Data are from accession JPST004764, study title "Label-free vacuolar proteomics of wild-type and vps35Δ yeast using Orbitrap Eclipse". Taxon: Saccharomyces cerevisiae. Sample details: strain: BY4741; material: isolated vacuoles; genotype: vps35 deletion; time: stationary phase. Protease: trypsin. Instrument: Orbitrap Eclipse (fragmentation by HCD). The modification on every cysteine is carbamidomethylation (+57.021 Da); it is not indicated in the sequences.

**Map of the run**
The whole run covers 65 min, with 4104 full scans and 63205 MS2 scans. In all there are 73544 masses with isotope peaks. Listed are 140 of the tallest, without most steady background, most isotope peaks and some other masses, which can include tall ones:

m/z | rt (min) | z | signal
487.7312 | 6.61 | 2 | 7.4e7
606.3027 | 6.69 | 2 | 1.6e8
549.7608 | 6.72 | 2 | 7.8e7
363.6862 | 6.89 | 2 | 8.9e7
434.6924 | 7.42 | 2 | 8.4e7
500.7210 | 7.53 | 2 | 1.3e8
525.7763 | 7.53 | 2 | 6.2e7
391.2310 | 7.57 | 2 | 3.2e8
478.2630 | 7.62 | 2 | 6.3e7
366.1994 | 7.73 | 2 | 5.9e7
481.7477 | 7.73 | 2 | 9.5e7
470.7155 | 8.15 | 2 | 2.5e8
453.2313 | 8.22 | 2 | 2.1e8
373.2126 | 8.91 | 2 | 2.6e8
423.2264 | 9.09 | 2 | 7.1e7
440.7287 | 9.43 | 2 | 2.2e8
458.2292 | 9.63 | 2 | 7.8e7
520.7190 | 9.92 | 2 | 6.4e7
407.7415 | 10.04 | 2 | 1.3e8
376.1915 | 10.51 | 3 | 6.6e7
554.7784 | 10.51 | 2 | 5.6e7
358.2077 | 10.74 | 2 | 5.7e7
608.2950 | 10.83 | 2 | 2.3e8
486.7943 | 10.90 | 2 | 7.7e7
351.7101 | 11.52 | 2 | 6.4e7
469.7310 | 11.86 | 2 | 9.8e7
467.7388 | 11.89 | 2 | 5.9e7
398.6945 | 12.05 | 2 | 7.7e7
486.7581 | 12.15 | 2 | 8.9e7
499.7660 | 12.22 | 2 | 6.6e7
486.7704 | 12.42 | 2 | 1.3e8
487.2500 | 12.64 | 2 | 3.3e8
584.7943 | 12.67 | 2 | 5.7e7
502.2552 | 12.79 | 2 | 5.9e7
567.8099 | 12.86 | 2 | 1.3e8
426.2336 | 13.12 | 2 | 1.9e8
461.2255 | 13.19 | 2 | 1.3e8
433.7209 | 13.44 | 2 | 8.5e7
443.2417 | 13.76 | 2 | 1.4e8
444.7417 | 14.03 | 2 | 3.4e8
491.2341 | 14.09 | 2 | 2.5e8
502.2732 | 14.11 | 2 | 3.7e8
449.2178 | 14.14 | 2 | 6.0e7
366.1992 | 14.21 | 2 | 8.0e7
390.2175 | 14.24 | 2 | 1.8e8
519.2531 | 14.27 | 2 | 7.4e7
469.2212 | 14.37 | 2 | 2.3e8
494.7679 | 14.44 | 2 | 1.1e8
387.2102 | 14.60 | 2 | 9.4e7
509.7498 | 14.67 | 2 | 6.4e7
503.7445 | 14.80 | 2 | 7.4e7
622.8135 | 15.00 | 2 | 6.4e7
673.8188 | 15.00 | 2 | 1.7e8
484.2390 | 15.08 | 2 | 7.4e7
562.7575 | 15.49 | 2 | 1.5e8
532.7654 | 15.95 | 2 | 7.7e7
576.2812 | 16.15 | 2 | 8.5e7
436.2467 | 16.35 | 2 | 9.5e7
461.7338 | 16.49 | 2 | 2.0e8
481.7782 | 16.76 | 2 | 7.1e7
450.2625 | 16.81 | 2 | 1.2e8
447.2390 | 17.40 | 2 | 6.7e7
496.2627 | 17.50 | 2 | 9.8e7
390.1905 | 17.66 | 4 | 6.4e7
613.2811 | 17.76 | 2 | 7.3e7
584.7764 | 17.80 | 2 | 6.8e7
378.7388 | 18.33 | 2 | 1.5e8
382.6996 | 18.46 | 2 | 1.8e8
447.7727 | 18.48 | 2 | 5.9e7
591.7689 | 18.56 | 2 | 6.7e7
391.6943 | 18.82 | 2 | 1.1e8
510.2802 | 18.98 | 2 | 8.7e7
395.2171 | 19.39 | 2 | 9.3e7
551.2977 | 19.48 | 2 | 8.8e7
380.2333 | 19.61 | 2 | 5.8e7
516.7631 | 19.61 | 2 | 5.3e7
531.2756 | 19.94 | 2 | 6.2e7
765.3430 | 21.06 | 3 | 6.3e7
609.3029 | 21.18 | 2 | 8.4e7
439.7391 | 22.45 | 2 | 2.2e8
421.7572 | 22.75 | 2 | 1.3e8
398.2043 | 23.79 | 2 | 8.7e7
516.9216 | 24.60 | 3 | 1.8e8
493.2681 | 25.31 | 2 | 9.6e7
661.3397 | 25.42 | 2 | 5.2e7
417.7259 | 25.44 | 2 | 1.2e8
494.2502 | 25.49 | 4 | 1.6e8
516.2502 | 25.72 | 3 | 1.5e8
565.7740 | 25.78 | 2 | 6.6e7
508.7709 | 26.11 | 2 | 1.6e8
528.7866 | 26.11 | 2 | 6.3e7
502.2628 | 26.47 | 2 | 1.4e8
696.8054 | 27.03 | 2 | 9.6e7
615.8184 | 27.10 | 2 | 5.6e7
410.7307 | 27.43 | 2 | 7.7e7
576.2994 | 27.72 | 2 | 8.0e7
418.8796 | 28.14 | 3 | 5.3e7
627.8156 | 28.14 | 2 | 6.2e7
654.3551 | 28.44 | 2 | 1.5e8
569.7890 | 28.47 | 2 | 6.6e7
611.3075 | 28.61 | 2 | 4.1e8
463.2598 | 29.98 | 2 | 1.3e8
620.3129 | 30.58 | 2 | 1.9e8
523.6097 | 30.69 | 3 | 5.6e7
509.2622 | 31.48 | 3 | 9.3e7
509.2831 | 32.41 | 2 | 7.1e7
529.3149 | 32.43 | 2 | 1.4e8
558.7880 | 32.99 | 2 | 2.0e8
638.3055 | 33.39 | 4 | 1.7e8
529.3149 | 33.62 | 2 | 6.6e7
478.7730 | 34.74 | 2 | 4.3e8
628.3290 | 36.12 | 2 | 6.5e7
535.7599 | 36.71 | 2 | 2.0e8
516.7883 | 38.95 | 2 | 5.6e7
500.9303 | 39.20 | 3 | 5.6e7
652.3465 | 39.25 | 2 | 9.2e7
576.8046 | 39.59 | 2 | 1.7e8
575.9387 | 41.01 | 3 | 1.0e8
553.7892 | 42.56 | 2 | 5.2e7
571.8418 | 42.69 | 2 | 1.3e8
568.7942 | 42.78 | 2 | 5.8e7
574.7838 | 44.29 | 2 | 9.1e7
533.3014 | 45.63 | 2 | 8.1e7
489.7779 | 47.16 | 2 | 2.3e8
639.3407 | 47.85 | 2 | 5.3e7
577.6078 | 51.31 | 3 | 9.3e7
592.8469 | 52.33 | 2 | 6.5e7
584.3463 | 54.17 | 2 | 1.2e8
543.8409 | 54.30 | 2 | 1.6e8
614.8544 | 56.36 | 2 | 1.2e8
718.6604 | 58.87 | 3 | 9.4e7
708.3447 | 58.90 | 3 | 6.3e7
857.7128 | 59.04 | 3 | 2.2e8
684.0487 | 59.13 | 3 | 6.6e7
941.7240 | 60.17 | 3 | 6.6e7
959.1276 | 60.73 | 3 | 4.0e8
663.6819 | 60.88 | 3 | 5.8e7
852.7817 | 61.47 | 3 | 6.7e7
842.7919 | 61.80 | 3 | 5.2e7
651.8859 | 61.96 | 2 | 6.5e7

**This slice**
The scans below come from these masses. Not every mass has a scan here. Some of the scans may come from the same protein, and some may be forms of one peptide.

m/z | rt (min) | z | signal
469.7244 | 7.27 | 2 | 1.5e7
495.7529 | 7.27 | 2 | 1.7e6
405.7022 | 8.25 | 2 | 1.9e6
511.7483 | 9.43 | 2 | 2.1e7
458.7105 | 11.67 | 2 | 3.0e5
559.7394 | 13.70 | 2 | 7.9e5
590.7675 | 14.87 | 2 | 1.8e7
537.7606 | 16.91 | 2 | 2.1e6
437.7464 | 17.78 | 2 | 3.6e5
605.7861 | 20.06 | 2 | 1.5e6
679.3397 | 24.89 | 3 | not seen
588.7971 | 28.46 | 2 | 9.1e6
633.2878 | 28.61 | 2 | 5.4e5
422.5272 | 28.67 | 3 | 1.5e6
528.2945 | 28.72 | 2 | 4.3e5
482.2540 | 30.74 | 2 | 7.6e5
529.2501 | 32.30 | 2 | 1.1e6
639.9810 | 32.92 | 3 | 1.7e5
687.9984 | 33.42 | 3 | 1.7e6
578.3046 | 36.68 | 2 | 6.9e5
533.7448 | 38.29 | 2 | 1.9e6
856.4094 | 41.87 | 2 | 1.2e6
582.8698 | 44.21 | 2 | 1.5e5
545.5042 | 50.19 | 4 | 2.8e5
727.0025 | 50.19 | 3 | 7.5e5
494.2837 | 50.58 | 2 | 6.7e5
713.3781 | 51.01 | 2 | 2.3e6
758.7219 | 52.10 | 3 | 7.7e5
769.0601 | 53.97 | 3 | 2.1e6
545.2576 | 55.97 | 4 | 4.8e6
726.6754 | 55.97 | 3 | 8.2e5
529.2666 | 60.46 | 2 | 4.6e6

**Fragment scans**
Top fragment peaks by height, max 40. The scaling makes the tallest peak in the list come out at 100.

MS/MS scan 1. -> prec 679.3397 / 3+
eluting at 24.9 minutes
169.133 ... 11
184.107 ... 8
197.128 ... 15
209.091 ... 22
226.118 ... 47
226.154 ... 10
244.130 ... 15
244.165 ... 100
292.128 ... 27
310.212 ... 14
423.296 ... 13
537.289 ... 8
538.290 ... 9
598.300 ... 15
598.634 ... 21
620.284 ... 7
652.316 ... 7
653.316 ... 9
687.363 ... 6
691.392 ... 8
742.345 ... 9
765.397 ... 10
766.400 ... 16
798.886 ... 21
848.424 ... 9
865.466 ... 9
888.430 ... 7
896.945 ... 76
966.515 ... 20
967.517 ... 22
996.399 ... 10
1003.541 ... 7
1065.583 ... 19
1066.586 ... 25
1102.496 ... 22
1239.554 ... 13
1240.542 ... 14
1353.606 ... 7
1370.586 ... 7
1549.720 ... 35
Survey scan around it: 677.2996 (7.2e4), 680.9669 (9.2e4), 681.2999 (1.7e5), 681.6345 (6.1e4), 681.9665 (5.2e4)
Candidate: DKPVIIMHGQDDTINDPK - 99%
Source protein: Monoglyceride lipase (YJU3, P28321)
Annotation: 169.133 -> int(PV-CO) | 197.128 -> int(PV) | 226.118 -> b2-H2O | 226.154 -> y2-H2O | 244.130 -> b2 | 244.165 -> y2 | 310.212 -> int(PVI) | 423.296 -> int(PVII) | 598.300 -> y16 3+ | 598.634 -> y16 3+ iso1 | 620.284 -> y11 2+ | 687.363 -> y6 | 691.392 -> int(PVIIMH) | 742.345 -> y13 2+ | 798.886 -> y14 2+ | 848.424 -> y15 2+ | 888.430 -> b16-NH3 2+ | 896.945 -> b16 2+ | 1102.496 -> y10 | 1239.554 -> y11 | 1370.586 -> y12

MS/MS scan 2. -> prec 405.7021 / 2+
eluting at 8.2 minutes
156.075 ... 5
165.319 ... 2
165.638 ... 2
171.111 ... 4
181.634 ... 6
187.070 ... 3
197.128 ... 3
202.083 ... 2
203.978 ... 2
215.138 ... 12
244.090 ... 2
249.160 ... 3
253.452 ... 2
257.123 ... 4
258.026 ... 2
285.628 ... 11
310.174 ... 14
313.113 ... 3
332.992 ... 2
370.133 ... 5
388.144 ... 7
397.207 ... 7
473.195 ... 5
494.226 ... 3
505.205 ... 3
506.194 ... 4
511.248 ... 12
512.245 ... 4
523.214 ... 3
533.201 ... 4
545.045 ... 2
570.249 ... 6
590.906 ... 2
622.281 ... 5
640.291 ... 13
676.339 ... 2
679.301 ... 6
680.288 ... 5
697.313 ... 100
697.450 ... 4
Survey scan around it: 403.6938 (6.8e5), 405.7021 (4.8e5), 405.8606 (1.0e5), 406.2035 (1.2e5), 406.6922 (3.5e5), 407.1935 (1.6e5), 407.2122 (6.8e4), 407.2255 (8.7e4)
Candidate: LGENSYK - 99%
Source protein: ER membrane protein complex subunit 2 (EMC2, P47133)
Annotation: 171.111 -> b2 | 187.070 -> int(GE) | 202.083 -> int(NS) | 244.090 -> int(EN) | 310.174 -> y2 | 388.144 -> int(GENS) | 397.207 -> y3 | 494.226 -> y4-NH3 | 511.248 -> y4 | 622.281 -> y5-H2O | 640.291 -> y5 | 679.301 -> y6-H2O | 680.288 -> y6-NH3 | 697.313 -> y6

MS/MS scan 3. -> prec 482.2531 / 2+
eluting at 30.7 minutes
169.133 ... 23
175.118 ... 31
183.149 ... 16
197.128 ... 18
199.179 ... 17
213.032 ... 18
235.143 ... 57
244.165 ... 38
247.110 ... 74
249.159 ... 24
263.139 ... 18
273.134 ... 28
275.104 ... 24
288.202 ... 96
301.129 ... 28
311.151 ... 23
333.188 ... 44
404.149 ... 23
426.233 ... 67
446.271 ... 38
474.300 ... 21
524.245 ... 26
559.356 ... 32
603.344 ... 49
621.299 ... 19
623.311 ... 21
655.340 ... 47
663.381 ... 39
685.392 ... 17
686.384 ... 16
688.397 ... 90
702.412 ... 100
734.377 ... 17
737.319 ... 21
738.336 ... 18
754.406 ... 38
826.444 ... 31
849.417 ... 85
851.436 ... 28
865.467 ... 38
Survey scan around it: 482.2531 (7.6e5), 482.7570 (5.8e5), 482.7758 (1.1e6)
Candidate: HYFIDIR - 65%
Source protein: Ribosome biogenesis protein SSF1 (SSF1, P38789) (or a close relative), if the peptide is right
Annotation: 175.118 -> y1 | 273.134 -> a2 | 288.202 -> y2 | 301.129 -> b2 | 663.381 -> y5 | 826.444 -> y6

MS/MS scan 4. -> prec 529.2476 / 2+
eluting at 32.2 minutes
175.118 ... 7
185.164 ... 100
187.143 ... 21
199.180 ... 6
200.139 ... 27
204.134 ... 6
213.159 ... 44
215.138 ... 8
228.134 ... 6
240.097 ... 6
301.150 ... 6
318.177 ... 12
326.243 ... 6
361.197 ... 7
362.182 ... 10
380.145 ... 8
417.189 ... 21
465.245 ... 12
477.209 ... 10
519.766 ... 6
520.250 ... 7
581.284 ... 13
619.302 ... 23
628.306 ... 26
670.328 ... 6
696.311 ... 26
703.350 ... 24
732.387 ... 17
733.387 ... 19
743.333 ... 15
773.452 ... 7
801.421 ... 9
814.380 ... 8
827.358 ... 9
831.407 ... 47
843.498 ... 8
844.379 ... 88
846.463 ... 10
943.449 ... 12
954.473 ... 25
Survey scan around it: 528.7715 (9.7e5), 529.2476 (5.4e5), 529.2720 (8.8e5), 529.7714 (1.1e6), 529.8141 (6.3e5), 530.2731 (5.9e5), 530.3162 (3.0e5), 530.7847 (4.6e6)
Candidate: (pyro)-QIHDFMQR - 90%
Source protein: Monoglyceride lipase (YJU3, P28321)
Annotation: 175.118 -> y1 | 362.182 -> b3 | 417.189 -> y6 2+ | 477.209 -> b4 | 581.284 -> y4 | 696.311 -> y5

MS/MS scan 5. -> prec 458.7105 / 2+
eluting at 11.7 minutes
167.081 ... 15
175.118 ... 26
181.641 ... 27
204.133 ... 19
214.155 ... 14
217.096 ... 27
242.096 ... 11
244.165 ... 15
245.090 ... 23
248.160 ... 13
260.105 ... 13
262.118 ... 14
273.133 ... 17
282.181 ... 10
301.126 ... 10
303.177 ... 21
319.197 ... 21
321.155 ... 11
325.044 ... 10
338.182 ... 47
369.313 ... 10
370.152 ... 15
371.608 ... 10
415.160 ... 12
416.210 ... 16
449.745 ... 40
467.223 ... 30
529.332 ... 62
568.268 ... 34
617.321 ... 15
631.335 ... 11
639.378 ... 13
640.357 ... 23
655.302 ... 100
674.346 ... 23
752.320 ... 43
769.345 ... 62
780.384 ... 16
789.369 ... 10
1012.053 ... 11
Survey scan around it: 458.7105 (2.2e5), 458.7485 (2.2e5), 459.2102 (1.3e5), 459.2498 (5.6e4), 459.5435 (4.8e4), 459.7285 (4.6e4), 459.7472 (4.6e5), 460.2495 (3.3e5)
Candidate: FNSTEYR - 99%
Source protein: Small nuclear ribonucleoprotein F (SMX3, P54999)
Annotation: 175.118 -> y1 | 245.090 -> b2-NH3 | 262.118 -> b2 | 321.155 -> a3 | 338.182 -> y2 | 467.223 -> y3 | 568.268 -> y4 | 655.302 -> y5 | 752.320 -> y6-NH3 | 769.345 -> y6

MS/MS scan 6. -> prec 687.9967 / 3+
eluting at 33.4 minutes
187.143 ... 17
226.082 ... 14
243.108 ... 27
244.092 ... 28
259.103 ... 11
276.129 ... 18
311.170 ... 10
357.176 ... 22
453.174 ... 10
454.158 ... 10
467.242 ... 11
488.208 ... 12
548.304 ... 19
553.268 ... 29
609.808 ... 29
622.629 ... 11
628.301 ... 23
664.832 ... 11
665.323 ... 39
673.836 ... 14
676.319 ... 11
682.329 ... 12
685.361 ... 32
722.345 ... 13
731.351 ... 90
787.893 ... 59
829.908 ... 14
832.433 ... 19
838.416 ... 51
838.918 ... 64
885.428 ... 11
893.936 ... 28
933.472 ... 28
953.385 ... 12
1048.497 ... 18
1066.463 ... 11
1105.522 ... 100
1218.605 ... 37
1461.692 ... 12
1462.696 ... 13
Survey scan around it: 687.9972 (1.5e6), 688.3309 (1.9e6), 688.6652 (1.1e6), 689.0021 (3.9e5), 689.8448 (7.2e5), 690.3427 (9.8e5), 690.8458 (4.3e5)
Candidate: GSNQTIDQLGDTFHNTSVK - 99%
Source protein: Protein transport protein BET1 (BET1, P22804)
Annotation: 243.108 -> int(NQ) | 244.092 -> int(DQ) | 259.103 -> b3 | 357.176 -> int(IDQ) | 467.242 -> y8 2+ | 488.208 -> b5 | 548.304 -> y5 | 553.268 -> y10 2+ | 609.808 -> y11 2+ | 664.832 -> y12-H2O 2+ | 665.323 -> y12-NH3 2+ | 673.836 -> y12 2+ | 682.329 -> p-NH3 3+ | 685.361 -> y6 | 722.345 -> y13-H2O 2+ | 731.351 -> y13 2+ | 787.893 -> y14 2+ | 829.908 -> y15-NH3 2+ | 832.433 -> y7 | 838.416 -> y15 2+ | 838.918 -> y15 2+ iso1 | 893.936 -> y16-NH3 2+ | 933.472 -> y8 | 1048.497 -> y9 | 1105.522 -> y10 | 1218.605 -> y11 | 1461.692 -> y13 | 1462.696 -> y13 iso1

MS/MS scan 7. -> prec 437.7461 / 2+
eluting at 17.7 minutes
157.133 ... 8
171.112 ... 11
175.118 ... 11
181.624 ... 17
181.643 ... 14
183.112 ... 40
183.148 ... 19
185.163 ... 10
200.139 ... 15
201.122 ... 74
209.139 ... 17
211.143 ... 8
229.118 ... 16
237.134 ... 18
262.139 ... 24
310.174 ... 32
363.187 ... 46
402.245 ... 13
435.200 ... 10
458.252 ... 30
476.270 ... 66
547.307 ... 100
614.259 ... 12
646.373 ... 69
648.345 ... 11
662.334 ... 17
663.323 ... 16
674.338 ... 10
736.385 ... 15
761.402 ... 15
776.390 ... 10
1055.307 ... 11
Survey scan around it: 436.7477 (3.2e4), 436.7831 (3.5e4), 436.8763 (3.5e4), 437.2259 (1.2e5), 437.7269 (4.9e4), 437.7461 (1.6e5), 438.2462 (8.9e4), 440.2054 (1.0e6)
Candidate: EVVALTDK - 99%
Source protein: ER membrane protein complex subunit 2 (EMC2, P47133)
Annotation: 171.112 -> int(VA) | 201.122 -> a2 | 229.118 -> b2 | 262.139 -> y2 | 310.174 -> b3-H2O | 363.187 -> y3 | 476.270 -> y4 | 547.307 -> y5 | 646.373 -> y6

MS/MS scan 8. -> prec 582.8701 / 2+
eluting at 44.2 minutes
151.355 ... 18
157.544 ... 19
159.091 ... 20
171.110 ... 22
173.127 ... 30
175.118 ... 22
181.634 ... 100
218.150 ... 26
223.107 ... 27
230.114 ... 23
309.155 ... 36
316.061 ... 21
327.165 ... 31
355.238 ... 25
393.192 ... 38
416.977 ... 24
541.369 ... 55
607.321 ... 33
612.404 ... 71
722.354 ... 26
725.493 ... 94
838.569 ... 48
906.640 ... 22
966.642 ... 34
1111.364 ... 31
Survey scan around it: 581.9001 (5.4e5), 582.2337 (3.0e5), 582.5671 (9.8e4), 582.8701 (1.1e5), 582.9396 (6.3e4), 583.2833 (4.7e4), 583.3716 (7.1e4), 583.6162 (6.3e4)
Candidate: PTQIIAPLLAK - 99%
Source protein: Monoglyceride lipase (YJU3, P28321)
Annotation: 171.110 -> a2 | 218.150 -> y2 | 230.114 -> int(TQ) | 309.155 -> b3-H2O | 327.165 -> b3 | 541.369 -> y5 | 612.404 -> y6 | 725.493 -> y7 | 838.569 -> y8 | 966.642 -> y9

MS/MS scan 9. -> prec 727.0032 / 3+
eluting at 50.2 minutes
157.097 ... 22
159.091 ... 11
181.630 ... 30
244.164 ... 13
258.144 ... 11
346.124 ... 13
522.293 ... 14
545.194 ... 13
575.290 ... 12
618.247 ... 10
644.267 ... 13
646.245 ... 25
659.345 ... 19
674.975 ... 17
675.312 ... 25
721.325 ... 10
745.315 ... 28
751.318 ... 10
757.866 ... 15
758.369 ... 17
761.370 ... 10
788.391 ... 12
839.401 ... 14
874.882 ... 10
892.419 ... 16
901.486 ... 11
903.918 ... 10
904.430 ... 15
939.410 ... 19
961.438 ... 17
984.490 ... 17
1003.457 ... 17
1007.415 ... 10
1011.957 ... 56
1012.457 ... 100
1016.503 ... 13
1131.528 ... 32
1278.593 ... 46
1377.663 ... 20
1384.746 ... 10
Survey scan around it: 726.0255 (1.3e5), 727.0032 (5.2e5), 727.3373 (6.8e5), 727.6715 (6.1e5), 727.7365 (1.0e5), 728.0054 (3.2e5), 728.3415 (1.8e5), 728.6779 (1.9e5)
Candidate: GVTDEYHVFN(deam)DLEHFVEK - 99%
Source protein: Monoglyceride lipase (YJU3, P28321)
Annotation: 157.097 -> b2 | 258.144 -> b3 | 346.124 -> int(TDE) | 522.293 -> y4 | 545.194 -> int(DEYH) | 659.345 -> y5 | 674.975 -> y16 3+ | 675.312 -> y16 3+ iso1 | 721.325 -> p-NH3 3+ | 757.866 -> y12 2+ | 758.369 -> y12 2+ iso1 | 788.391 -> y6 | 839.401 -> y13 2+ | 903.918 -> y14 2+ | 961.438 -> y15 2+ | 1011.957 -> y16 2+ | 1012.457 -> y16 2+ iso1 | 1016.503 -> y8 | 1131.528 -> y9 | 1278.593 -> y10 | 1377.663 -> y11

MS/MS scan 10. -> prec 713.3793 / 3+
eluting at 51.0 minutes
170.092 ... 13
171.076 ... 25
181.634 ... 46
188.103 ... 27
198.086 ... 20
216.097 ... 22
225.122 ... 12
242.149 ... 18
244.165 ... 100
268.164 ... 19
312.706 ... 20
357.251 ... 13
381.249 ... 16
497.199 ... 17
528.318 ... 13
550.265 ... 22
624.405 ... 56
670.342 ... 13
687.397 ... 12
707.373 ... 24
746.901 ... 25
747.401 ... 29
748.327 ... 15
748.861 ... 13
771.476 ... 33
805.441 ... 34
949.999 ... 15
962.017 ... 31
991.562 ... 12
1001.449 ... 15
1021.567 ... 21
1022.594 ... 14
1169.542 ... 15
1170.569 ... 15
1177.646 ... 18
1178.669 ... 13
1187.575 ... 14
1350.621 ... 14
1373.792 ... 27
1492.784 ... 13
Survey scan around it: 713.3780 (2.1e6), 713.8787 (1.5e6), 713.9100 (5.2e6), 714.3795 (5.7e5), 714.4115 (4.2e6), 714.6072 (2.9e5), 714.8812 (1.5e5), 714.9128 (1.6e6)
Candidate: QSPSDIHPVGVSYFPAVIPK - 90%
Source protein: Uncharacterized protein YOR389W (YOR389W, Q08912) (or a close relative)
Annotation: 188.103 -> a2 | 198.086 -> b2-H2O | 216.097 -> b2 | 244.165 -> y2 | 268.164 -> int(PAV) | 312.706 -> y6 2+ | 357.251 -> y3 | 381.249 -> int(PAVI) | 497.199 -> b5-H2O | 624.405 -> y6 | 687.397 -> y13 2+ | 707.373 -> p-H2O 3+ | 747.401 -> y14-NH3 2+ | 748.327 -> b7-NH3 | 748.861 -> b14-H2O 2+ | 771.476 -> y7 | 962.017 -> y18 2+ | 1021.567 -> y9 | 1177.646 -> y11 | 1187.575 -> b12-NH3 | 1350.621 -> b13-NH3 | 1373.792 -> y13

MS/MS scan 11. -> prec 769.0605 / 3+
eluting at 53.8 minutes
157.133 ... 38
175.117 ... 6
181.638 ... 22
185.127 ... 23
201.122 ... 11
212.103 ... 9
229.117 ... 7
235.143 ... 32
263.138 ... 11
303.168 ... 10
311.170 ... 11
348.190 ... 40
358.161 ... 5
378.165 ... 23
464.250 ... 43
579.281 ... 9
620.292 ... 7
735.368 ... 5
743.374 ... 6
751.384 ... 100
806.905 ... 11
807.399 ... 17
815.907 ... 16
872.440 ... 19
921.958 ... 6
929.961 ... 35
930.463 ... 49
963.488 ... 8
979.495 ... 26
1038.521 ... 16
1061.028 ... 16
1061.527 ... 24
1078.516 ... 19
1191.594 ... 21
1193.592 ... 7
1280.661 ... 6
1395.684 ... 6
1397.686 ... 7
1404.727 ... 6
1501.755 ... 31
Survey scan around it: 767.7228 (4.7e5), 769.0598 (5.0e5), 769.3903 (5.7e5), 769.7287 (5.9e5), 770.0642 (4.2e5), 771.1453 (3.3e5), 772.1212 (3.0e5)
Candidate: AIYVDLEPNVIDEVRN(deam)GPYK - 95%
Source protein: Tubulin alpha-1 chain (TUB1, P09733)
Annotation: 157.133 -> a2 | 185.127 -> b2 | 201.122 -> int(DL-CO) | 212.103 -> int(PN) | 229.117 -> int(DL) | 235.143 -> int(YV-CO) | 263.138 -> int(YV) | 311.170 -> int(PNV) | 348.190 -> b3 | 358.161 -> int(DLE) | 378.165 -> int(YVD) | 464.250 -> y4 | 579.281 -> y5 | 735.368 -> y6 | 751.384 -> y13 2+ | 806.905 -> y14-H2O 2+ | 807.399 -> y14-NH3 2+ | 815.907 -> y14 2+ | 872.440 -> y15 2+ | 929.961 -> y16 2+ | 930.463 -> y16 2+ iso1 | 963.488 -> y8 | 979.495 -> y17 2+ | 1061.028 -> y18 2+ | 1061.527 -> y18 2+ iso1 | 1078.516 -> y9 | 1191.594 -> y10 | 1501.755 -> y13

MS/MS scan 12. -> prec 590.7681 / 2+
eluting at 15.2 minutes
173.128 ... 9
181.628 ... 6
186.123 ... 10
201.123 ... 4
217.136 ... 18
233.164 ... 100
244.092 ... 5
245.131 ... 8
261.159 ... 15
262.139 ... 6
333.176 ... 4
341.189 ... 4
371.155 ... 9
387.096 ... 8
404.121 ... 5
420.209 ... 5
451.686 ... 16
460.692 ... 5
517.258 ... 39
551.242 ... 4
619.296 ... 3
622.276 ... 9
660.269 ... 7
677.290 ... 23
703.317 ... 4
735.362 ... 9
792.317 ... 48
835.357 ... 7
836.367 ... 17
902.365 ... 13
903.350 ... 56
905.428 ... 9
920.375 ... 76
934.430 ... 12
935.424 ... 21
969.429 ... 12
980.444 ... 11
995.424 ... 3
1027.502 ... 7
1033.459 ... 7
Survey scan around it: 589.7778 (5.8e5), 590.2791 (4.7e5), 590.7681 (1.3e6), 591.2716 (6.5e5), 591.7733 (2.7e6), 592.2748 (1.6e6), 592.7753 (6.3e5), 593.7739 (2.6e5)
Candidate: FIQDCPSADK - 99%
Source protein: Monoglyceride lipase (YJU3, P28321)
Annotation: 233.164 -> a2 | 244.092 -> int(QD) | 261.159 -> b2 | 262.139 -> y2 | 333.176 -> y3 | 371.155 -> int(PSAD) | 404.121 -> int(QDC) | 420.209 -> y4 | 451.686 -> y8-H2O 2+ | 460.692 -> y8 2+ | 517.258 -> y5 | 660.269 -> y6-NH3 | 677.290 -> y6 | 792.317 -> y7 | 902.365 -> b8-NH3 | 903.350 -> y8-NH3 | 920.375 -> y8 | 1033.459 -> y9

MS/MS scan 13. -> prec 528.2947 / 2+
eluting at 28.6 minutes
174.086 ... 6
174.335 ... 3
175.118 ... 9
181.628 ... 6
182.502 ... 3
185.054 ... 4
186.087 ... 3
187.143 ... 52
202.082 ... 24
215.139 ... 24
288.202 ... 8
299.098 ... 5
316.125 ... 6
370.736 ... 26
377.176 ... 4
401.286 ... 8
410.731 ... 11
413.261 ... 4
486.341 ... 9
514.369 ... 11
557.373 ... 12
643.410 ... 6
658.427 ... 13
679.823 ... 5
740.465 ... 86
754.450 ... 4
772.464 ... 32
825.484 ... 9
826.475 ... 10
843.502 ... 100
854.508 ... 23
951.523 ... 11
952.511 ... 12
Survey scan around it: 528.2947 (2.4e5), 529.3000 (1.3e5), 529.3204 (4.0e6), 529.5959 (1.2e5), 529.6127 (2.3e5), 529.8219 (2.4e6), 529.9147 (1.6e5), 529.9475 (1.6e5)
Candidate: NSNPEILLR - 99%
Source protein: Ribosome biogenesis protein RLP7 (RLP7, P40693)
Annotation: 174.086 -> a2 | 175.118 -> y1 | 185.054 -> b2-NH3 | 202.082 -> b2 | 288.202 -> y2 | 299.098 -> b3-NH3 | 316.125 -> b3 | 370.736 -> y6 2+ | 401.286 -> y3 | 514.369 -> y4 | 643.410 -> y5 | 740.465 -> y6 | 854.508 -> y7

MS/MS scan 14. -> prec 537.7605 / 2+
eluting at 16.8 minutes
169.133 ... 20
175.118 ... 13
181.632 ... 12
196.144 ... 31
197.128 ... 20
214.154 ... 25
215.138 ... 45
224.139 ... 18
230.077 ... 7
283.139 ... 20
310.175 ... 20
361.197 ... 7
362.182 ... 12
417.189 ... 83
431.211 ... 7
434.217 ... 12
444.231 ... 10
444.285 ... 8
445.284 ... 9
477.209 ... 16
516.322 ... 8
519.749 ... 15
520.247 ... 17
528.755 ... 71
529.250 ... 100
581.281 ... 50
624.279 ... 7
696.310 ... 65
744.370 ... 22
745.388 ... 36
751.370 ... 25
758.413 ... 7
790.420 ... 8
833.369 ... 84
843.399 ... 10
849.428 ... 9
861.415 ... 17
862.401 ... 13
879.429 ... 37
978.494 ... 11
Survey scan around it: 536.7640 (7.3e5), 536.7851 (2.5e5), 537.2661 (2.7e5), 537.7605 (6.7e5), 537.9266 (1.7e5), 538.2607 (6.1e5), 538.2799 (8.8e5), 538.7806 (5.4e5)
Relative to scan 4, the neutral mass is about 17.03 Da heavier. Recurring here: that scan's y1, y4, y5 and y6 2+.
Candidate: QIHDFMQR - 99%
Source protein: Monoglyceride lipase (YJU3, P28321)
Annotation: 175.118 -> y1 | 214.154 -> a2 | 224.139 -> b2-H2O | 361.197 -> b3-H2O | 362.182 -> b3-NH3 | 417.189 -> y6 2+ | 434.217 -> y3 | 477.209 -> b4-NH3 | 528.755 -> p-H2O 2+ | 529.250 -> p-NH3 2+ | 581.281 -> y4 | 624.279 -> b5-NH3 | 696.310 -> y5 | 833.369 -> y6

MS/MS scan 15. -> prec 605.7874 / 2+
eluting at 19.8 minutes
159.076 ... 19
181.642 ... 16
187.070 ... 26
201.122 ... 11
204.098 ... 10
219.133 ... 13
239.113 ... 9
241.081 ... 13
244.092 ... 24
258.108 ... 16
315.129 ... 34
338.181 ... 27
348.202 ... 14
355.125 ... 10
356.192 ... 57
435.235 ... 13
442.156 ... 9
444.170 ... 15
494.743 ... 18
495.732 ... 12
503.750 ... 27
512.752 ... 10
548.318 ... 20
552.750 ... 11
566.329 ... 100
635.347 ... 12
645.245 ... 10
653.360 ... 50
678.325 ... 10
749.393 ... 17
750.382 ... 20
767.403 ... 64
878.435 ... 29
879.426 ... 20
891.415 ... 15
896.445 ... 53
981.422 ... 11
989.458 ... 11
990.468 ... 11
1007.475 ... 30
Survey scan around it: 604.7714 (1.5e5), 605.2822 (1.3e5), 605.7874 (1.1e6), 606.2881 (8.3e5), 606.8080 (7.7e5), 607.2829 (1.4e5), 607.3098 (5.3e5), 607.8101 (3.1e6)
Candidate: ADQENSPLHTV - 99%
Source protein: Cytochrome c oxidase subunit 12, mitochondrial (COX12, Q01519)
Annotation: 159.076 -> a2 | 187.070 -> b2 | 201.122 -> y2-H2O | 219.133 -> y2 | 239.113 -> int(HT) | 244.092 -> int(DQ) | 258.108 -> int(QE) | 315.129 -> b3 | 338.181 -> y3-H2O | 348.202 -> int(PLH) | 356.192 -> y3 | 435.235 -> int(SPLH) | 444.170 -> b4 | 503.750 -> y9-H2O 2+ | 512.752 -> y9 2+ | 548.318 -> y5-H2O | 566.329 -> y5 | 635.347 -> y6-H2O | 645.245 -> b6 | 653.360 -> y6 | 749.393 -> y7-H2O | 750.382 -> y7-NH3 | 767.403 -> y7 | 878.435 -> y8-H2O | 879.426 -> y8-NH3 | 896.445 -> y8 | 1007.475 -> y9-NH3

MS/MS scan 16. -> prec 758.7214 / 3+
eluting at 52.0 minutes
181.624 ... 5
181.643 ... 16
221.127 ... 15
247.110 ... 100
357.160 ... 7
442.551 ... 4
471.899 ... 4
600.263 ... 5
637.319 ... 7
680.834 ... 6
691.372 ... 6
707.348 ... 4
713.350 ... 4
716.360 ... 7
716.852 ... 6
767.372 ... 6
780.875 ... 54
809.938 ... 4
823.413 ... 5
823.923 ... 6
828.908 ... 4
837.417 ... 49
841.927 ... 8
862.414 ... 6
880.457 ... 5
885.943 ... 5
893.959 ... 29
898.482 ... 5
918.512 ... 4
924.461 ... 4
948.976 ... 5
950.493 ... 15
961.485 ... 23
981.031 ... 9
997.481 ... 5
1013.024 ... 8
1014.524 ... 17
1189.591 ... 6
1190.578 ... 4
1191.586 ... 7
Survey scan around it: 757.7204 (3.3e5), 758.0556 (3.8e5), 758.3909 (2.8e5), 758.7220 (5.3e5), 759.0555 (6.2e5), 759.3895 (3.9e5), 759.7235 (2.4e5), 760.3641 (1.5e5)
Candidate: HNRPEVEVPNTSAELLLQPM - 99%
Source protein: Actin-related protein 2/3 complex subunit 4 (ARC19, P33204)
Annotation: 247.110 -> y2 | 357.160 -> y3-H2O | 600.263 -> int(PNTSAE) | 637.319 -> b11 2+ | 680.834 -> b12 2+ | 707.348 -> b13-H2O 2+ | 716.360 -> b13 2+ | 780.875 -> b14 2+ | 828.908 -> b15-NH3 2+ | 837.417 -> b15 2+ | 862.414 -> b7 | 893.959 -> b16 2+ | 950.493 -> b17 2+ | 961.485 -> b8 | 1014.524 -> b18 2+

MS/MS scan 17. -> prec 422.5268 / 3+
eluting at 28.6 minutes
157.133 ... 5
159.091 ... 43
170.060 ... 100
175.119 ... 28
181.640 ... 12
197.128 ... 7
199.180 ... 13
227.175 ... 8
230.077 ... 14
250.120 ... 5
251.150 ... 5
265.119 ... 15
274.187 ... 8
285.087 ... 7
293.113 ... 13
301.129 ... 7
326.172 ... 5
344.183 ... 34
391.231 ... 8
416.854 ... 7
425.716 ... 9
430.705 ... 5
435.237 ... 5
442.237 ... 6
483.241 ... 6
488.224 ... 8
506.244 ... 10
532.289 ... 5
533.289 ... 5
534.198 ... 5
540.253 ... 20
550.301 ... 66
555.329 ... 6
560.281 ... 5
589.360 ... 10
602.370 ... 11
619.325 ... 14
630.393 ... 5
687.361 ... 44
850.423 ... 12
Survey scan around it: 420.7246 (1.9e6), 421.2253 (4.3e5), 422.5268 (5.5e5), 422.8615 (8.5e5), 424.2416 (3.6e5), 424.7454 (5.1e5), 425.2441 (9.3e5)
Candidate: WDNYHEFVR - 99%
Source protein: Uncharacterized protein YOR389W (YOR389W, Q08912) (or a close relative)
Annotation: 159.091 -> immonium W | 175.119 -> y1 | 230.077 -> int(DN) | 274.187 -> y2 | 301.129 -> int(YH) | 344.183 -> y5 2+ | 416.854 -> p-NH3 3+ | 425.716 -> y6 2+ | 532.289 -> y4-H2O | 540.253 -> y8 2+ | 550.301 -> y4 | 687.361 -> y5 | 850.423 -> y6

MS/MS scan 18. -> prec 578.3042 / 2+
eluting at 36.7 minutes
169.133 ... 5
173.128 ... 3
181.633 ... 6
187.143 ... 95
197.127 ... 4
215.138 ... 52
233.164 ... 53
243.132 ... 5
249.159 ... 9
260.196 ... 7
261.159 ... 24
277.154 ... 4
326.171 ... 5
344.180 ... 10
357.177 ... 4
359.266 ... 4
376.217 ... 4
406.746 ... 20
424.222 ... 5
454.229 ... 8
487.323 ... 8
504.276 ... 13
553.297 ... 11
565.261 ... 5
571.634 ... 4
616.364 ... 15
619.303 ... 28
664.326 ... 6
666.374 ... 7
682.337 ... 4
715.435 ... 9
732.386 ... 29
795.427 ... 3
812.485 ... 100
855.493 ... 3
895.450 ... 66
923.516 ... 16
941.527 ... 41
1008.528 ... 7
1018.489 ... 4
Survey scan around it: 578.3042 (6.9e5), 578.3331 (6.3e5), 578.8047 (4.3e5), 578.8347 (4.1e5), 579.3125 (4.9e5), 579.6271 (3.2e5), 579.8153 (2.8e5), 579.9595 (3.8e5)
Candidate: FLYLDGASAAK - 99%
Source protein: Uncharacterized protein YOR389W (YOR389W, Q08912) (or a close relative)
Annotation: 233.164 -> a2 | 261.159 -> b2 | 357.177 -> int(LDGA) | 376.217 -> y4 | 424.222 -> b3 | 504.276 -> y6 | 619.303 -> y7 | 732.386 -> y8 | 895.450 -> y9 | 1008.528 -> y10

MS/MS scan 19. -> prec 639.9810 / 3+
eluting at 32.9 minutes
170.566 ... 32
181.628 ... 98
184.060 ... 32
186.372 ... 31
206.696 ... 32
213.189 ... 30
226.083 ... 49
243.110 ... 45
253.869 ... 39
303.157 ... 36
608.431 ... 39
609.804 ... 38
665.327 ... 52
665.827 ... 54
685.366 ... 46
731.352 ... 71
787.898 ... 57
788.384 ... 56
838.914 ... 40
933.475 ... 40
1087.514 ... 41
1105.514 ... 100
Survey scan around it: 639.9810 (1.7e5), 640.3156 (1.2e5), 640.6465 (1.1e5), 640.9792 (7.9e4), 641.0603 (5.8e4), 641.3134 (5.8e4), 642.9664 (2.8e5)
Relative to scan 6, this peptide measures about 144.05 Da lighter. Recurring here: scan 6's y6, y8, y10, y11 2+, y13 2+ and y14 2+.
Candidate: NQTIDQLGDTFHNTSVK - 90%
Source protein: Protein transport protein BET1 (BET1, P22804)
Annotation: 226.083 -> b2-NH3 | 243.110 -> b2 | 609.804 -> y11 2+ | 665.327 -> y12-NH3 2+ | 665.827 -> y12-NH3 2+ iso1 | 685.366 -> y6 | 731.352 -> y13 2+ | 787.898 -> y14 2+ | 933.475 -> y8 | 1087.514 -> y10-H2O | 1105.514 -> y10

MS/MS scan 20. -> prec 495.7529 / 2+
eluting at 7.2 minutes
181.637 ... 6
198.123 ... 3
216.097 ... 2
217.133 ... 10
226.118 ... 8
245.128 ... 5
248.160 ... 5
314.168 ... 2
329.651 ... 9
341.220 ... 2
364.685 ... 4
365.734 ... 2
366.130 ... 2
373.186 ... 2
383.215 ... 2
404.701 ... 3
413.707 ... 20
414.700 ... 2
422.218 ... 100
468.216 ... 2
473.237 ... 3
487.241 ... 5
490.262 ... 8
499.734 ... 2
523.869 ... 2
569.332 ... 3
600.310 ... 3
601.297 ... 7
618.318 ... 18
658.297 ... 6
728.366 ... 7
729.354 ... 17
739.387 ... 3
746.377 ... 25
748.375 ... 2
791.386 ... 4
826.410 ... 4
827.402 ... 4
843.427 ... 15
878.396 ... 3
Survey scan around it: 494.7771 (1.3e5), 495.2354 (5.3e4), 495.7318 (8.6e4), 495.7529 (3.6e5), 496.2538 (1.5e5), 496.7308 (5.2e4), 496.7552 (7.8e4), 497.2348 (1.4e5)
Candidate: FPQQNQTK - 99%
Source protein: Cytochrome c oxidase subunit 12, mitochondrial (COX12, Q01519)
Annotation: 198.123 -> int(PQ-CO) | 217.133 -> a2 | 226.118 -> int(PQ) | 245.128 -> b2 | 248.160 -> y2 | 364.685 -> y6-H2O 2+ | 373.186 -> b3 | 413.707 -> y7-NH3 2+ | 422.218 -> y7 2+ | 468.216 -> int(PQQN) | 473.237 -> y4-NH3 | 487.241 -> p-NH3 2+ | 490.262 -> y4 | 600.310 -> y5-H2O | 601.297 -> y5-NH3 | 618.318 -> y5 | 728.366 -> y6-H2O | 729.354 -> y6-NH3 | 746.377 -> y6 | 826.410 -> y7-NH3 | 843.427 -> y7

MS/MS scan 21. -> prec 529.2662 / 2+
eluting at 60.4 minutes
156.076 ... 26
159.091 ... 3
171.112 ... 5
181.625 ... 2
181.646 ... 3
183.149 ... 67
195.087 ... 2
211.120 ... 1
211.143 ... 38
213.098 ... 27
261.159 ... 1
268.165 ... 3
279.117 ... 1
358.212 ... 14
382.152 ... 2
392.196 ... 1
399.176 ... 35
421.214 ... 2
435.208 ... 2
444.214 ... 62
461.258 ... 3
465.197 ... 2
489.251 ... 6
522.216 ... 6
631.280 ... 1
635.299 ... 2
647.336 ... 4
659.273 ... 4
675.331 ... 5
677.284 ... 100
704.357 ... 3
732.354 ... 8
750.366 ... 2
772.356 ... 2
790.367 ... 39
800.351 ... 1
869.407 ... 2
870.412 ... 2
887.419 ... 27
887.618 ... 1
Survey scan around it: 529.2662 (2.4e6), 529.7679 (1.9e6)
Candidate: GIPLFMWGH - 99%
Source protein: Monoglyceride lipase (YJU3, P28321)
Annotation: 156.076 -> y1 | 159.091 -> immonium W | 171.112 -> b2 | 183.149 -> int(IP-CO) | 195.087 -> y2-H2O | 211.143 -> int(IP) | 213.098 -> y2 | 261.159 -> int(LF) | 268.165 -> b3 | 279.117 -> int(FM) | 358.212 -> int(PLF) | 392.196 -> int(LFM) | 399.176 -> y3 | 444.214 -> y7 2+ | 465.197 -> int(FMW) | 489.251 -> int(PLFM) | 522.216 -> int(FMWG) | 675.331 -> int(PLFMW) | 677.284 -> y5 | 732.354 -> int(PLFMWG) | 790.367 -> y6 | 887.419 -> y7

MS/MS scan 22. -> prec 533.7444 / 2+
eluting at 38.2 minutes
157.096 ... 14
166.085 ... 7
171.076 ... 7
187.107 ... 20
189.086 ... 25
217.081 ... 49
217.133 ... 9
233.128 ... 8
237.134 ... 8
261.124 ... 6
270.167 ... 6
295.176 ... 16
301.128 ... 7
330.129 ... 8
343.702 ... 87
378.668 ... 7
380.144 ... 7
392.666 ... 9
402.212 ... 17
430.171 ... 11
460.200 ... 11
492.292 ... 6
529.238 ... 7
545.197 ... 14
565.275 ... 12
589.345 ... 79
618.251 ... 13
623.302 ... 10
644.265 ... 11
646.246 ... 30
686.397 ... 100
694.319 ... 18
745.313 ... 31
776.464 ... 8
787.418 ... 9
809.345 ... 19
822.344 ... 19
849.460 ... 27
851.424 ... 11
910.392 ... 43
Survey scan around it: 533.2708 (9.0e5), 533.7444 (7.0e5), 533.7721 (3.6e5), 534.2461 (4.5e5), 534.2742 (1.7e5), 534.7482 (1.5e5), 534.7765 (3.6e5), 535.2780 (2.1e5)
Candidate: GVTDEYHVF - 99%
Source protein: Monoglyceride lipase (YJU3, P28321)
Annotation: 157.096 -> b2 | 166.085 -> y1 | 392.666 -> b7-H2O 2+ | 402.212 -> y3 | 565.275 -> y4 | 694.319 -> y5 | 809.345 -> y6 | 910.392 -> y7

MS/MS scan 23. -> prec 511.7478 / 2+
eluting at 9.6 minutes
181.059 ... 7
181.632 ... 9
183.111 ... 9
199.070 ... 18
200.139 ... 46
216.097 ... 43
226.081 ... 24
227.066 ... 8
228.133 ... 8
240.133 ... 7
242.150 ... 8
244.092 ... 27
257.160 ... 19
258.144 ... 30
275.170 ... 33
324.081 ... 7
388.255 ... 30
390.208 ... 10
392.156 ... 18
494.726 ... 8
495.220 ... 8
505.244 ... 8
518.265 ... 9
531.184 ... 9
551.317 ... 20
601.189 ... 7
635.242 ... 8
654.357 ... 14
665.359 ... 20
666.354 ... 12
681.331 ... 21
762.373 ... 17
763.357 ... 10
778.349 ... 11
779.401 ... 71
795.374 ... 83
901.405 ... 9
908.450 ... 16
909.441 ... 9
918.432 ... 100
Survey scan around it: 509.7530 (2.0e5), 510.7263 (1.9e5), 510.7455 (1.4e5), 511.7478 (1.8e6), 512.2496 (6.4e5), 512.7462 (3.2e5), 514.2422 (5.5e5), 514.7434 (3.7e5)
Candidate: NENNYIQK - 99%
Source protein: Monoglyceride lipase (YJU3, P28321)
Annotation: 216.097 -> a2 | 226.081 -> b2-H2O | 227.066 -> b2-NH3 | 242.150 -> int(IQ) | 244.092 -> b2 | 257.160 -> y2-H2O | 258.144 -> y2-NH3 | 275.170 -> y2 | 388.255 -> y3 | 390.208 -> y6 2+ | 392.156 -> int(NNY) | 551.317 -> y4 | 635.242 -> b5 | 665.359 -> y5 | 762.373 -> y6-NH3 | 779.401 -> y6 | 908.450 -> y7

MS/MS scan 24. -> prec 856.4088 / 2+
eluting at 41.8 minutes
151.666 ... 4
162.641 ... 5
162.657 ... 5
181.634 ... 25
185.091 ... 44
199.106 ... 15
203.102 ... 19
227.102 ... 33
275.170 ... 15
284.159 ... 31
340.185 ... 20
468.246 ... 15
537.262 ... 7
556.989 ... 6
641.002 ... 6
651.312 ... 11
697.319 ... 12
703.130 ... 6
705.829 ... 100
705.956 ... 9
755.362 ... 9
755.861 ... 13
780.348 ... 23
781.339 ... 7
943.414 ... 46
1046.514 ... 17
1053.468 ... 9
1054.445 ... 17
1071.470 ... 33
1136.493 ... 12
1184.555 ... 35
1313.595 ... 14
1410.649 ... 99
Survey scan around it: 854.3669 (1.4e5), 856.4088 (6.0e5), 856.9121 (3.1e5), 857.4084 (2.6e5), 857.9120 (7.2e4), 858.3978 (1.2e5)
Candidate: TTVPELQYENFDGAK - 99%
Source protein: Monoglyceride lipase (YJU3, P28321)
Annotation: 185.091 -> b2-H2O | 199.106 -> int(PE-CO) | 203.102 -> b2 | 227.102 -> int(PE) | 275.170 -> y3 | 284.159 -> b3-H2O | 340.185 -> int(PEL) | 468.246 -> int(PELQ) | 537.262 -> y5 | 651.312 -> y6 | 697.319 -> y12-NH3 2+ | 705.829 -> y12 2+ | 755.362 -> y13 2+ | 755.861 -> y13 2+ iso1 | 780.348 -> y7 | 943.414 -> y8 | 1053.468 -> y9-H2O | 1054.445 -> y9-NH3 | 1071.470 -> y9 | 1184.555 -> y10 | 1313.595 -> y11 | 1410.649 -> y12

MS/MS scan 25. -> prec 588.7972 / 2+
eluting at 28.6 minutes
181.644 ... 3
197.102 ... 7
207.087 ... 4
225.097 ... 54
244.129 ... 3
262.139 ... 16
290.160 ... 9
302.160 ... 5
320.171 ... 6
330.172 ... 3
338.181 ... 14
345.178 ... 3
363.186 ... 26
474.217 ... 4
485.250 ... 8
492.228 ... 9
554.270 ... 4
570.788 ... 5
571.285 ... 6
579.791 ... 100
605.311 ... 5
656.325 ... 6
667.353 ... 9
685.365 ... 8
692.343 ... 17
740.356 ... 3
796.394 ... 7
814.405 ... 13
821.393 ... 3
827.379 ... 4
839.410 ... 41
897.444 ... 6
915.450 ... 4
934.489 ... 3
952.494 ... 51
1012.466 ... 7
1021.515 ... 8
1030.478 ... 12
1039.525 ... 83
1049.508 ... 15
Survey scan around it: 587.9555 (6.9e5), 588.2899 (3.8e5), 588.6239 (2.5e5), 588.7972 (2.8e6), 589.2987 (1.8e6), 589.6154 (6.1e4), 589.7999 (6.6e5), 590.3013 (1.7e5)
Candidate: HSIFSLETDK - 99%
Source protein: Monoglyceride lipase (YJU3, P28321)
Annotation: 197.102 -> a2 | 207.087 -> b2-H2O | 225.097 -> b2 | 244.129 -> y2-H2O | 262.139 -> y2 | 320.171 -> b3-H2O | 338.181 -> b3 | 345.178 -> y3-H2O | 363.186 -> y3 | 474.217 -> y4-H2O | 485.250 -> b4 | 492.228 -> y4 | 554.270 -> b5-H2O | 579.791 -> p-H2O 2+ | 605.311 -> y5 | 667.353 -> b6-H2O | 685.365 -> b6 | 692.343 -> y6 | 796.394 -> b7-H2O | 814.405 -> b7 | 821.393 -> y7-H2O | 839.410 -> y7 | 897.444 -> b8-H2O | 915.450 -> b8 | 934.489 -> y8-H2O | 952.494 -> y8 | 1012.466 -> b9-H2O | 1021.515 -> y9-H2O | 1030.478 -> b9 | 1039.525 -> y9

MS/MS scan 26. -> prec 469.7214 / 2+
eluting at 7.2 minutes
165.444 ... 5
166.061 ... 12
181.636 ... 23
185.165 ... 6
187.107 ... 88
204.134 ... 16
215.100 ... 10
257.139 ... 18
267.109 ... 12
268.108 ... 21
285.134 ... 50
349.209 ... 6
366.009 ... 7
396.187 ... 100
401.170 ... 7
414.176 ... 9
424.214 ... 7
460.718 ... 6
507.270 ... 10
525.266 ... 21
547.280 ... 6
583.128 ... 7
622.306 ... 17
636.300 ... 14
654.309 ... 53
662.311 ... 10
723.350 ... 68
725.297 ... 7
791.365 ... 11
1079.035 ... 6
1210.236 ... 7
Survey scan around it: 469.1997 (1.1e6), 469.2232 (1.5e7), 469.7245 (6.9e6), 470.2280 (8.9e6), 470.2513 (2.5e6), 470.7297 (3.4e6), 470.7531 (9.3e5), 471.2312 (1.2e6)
Candidate: FHETGYGK - 99%
Source protein: Tubulin alpha-1 chain (TUB1, P09733) (or a close relative)
Annotation: 187.107 -> y2-NH3 | 204.134 -> y2 | 257.139 -> a2 | 267.109 -> int(HE) | 285.134 -> b2 | 396.187 -> y7 2+ | 414.176 -> b3 | 424.214 -> y4 | 460.718 -> p-H2O 2+ | 525.266 -> y5 | 636.300 -> y6-H2O | 654.309 -> y6 | 791.365 -> y7

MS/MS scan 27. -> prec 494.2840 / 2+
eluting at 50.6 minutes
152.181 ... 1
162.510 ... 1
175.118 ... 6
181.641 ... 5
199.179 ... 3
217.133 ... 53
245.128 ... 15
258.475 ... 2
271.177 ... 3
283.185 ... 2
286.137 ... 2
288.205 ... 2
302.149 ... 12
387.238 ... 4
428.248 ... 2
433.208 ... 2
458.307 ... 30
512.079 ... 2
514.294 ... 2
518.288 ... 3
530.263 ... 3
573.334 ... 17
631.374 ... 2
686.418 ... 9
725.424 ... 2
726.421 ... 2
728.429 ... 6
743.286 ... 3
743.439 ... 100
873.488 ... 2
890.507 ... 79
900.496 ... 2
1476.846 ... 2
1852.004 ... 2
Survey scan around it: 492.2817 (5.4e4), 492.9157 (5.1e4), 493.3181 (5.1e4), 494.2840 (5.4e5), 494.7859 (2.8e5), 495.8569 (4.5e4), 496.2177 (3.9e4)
Candidate: PFGLDGIIR - 99%
Source protein: Uncharacterized protein YOR389W (YOR389W, Q08912) (or a close relative)
Annotation: 175.118 -> y1 | 217.133 -> a2 | 245.128 -> b2 | 271.177 -> y2-NH3 | 286.137 -> int(GLD) | 288.205 -> y2 | 302.149 -> b3 | 433.208 -> int(FGLD) | 458.307 -> y4 | 530.263 -> b5 | 573.334 -> y5 | 686.418 -> y6 | 725.424 -> y7-H2O | 743.439 -> y7 | 873.488 -> y8-NH3 | 890.507 -> y8

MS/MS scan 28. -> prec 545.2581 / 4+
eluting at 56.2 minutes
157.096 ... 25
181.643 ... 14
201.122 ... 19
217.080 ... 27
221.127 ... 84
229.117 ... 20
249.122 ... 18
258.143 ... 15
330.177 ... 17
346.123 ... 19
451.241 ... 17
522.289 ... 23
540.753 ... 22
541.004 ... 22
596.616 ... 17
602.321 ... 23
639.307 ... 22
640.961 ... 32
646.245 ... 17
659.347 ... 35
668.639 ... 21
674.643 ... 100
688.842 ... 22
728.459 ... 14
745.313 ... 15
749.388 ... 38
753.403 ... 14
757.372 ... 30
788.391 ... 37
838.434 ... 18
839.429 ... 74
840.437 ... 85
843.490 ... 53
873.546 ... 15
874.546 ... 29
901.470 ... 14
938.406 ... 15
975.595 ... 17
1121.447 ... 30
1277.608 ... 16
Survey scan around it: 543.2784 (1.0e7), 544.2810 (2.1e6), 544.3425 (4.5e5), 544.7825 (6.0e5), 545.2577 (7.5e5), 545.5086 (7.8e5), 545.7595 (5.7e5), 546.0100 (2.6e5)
Against scan 9, the neutral mass is about 0.98 Da lighter. Shared peaks include scan 9's b2, b3, y4, y5 and y6. Moved by the same mass, divided by the ion's charge: scan 9's y10 to 1277.608, y12 2+ to 757.372, y16 3+ to 674.643.
Candidate: GVTDEYHVFNDLEHFVEK - 99%
Source protein: Monoglyceride lipase (YJU3, P28321)
Annotation: 157.096 -> b2 | 258.143 -> b3 | 330.177 -> y5 2+ | 346.123 -> int(TDE) | 451.241 -> y7 2+ | 522.289 -> y4 | 540.753 -> p-H2O 4+ | 541.004 -> p-NH3 4+ | 639.307 -> y10 2+ | 640.961 -> y15 3+ | 659.347 -> y5 | 674.643 -> y16 3+ | 688.842 -> y11 2+ | 757.372 -> y12 2+ | 788.391 -> y6 | 901.470 -> y7 | 1277.608 -> y10

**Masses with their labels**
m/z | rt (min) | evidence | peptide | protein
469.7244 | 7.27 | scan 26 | FHETGYGK | TUB1 (or a close relative)
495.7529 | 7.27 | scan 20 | FPQQNQTK | COX12
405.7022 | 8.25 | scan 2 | LGENSYK | EMC2
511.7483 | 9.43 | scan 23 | NENNYIQK | YJU3
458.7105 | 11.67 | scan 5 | FNSTEYR | SMX3
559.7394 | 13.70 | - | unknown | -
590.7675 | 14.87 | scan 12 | FIQDCPSADK | YJU3
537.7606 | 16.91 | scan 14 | QIHDFMQR | YJU3
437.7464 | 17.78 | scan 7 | EVVALTDK | EMC2
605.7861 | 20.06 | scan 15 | ADQENSPLHTV | COX12
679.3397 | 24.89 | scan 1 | DKPVIIMHGQDDTINDPK | YJU3
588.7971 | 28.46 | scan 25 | HSIFSLETDK | YJU3
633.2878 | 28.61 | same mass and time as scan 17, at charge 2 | WDNYHEFVR | YOR389W (or a close relative)
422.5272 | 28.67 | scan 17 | WDNYHEFVR | YOR389W (or a close relative)
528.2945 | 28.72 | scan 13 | NSNPEILLR | RLP7
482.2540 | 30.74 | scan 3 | HYFIDIR (uncertain) | SSF1 (or a close relative), if the peptide is right
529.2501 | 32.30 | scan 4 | (pyro)-QIHDFMQR | YJU3
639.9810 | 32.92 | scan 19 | NQTIDQLGDTFHNTSVK | BET1
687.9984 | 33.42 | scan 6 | GSNQTIDQLGDTFHNTSVK | BET1
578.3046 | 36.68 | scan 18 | FLYLDGASAAK | YOR389W (or a close relative)
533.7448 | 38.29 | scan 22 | GVTDEYHVF | YJU3
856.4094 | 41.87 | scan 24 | TTVPELQYENFDGAK | YJU3
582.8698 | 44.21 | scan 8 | PTQIIAPLLAK | YJU3
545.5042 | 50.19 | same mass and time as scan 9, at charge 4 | GVTDEYHVFN(deam)DLEHFVEK | YJU3
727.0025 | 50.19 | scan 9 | GVTDEYHVFN(deam)DLEHFVEK | YJU3
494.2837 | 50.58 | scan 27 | PFGLDGIIR | YOR389W (or a close relative)
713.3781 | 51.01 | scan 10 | QSPSDIHPVGVSYFPAVIPK | YOR389W (or a close relative)
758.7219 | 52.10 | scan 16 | HNRPEVEVPNTSAELLLQPM | ARC19
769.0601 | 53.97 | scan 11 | AIYVDLEPNVIDEVRN(deam)GPYK | TUB1
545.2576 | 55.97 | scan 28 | GVTDEYHVFNDLEHFVEK | YJU3
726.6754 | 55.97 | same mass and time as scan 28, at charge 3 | GVTDEYHVFNDLEHFVEK | YJU3
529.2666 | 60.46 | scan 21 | GIPLFMWGH | YJU3

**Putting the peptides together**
- Scans 1, 4, 8, 9, 12, 14, 21, 22, 23, 24, 25 and 28: 10 peptides of Monoglyceride lipase (YJU3, P28321). These scans cover residues 10-24, 88-105, 114-122, 163-173, 214-221, 228-235, 240-257, 262-271 and 281-290 of its 313 residues.
- Scans 2 and 7: 2 peptides of ER membrane protein complex subunit 2 (EMC2, P47133). These scans cover residues 81-87 and 151-158 of its 292 residues.
- Scans 6 and 19: 2 peptides of Protein transport protein BET1 (BET1, P22804). These scans cover residues 85-103 of its 142 residues.
- Scans 10, 17, 18 and 27: 4 peptides of Uncharacterized protein YOR389W (YOR389W, Q08912). These scans cover residues 54-62, 82-101, 188-198 and 244-252 of its 624 residues. Each could also come from a close relative.
- Scans 11 and 26: 2 peptides of Tubulin alpha-1 chain (TUB1, P09733). These scans cover residues 54-61 and 66-85 of its 447 residues. 1 of the peptides could also come from a close relative.
- Scans 15 and 20: 2 peptides of Cytochrome c oxidase subunit 12, mitochondrial (COX12, Q01519). These scans cover residues 2-12 and 18-25 of its 83 residues.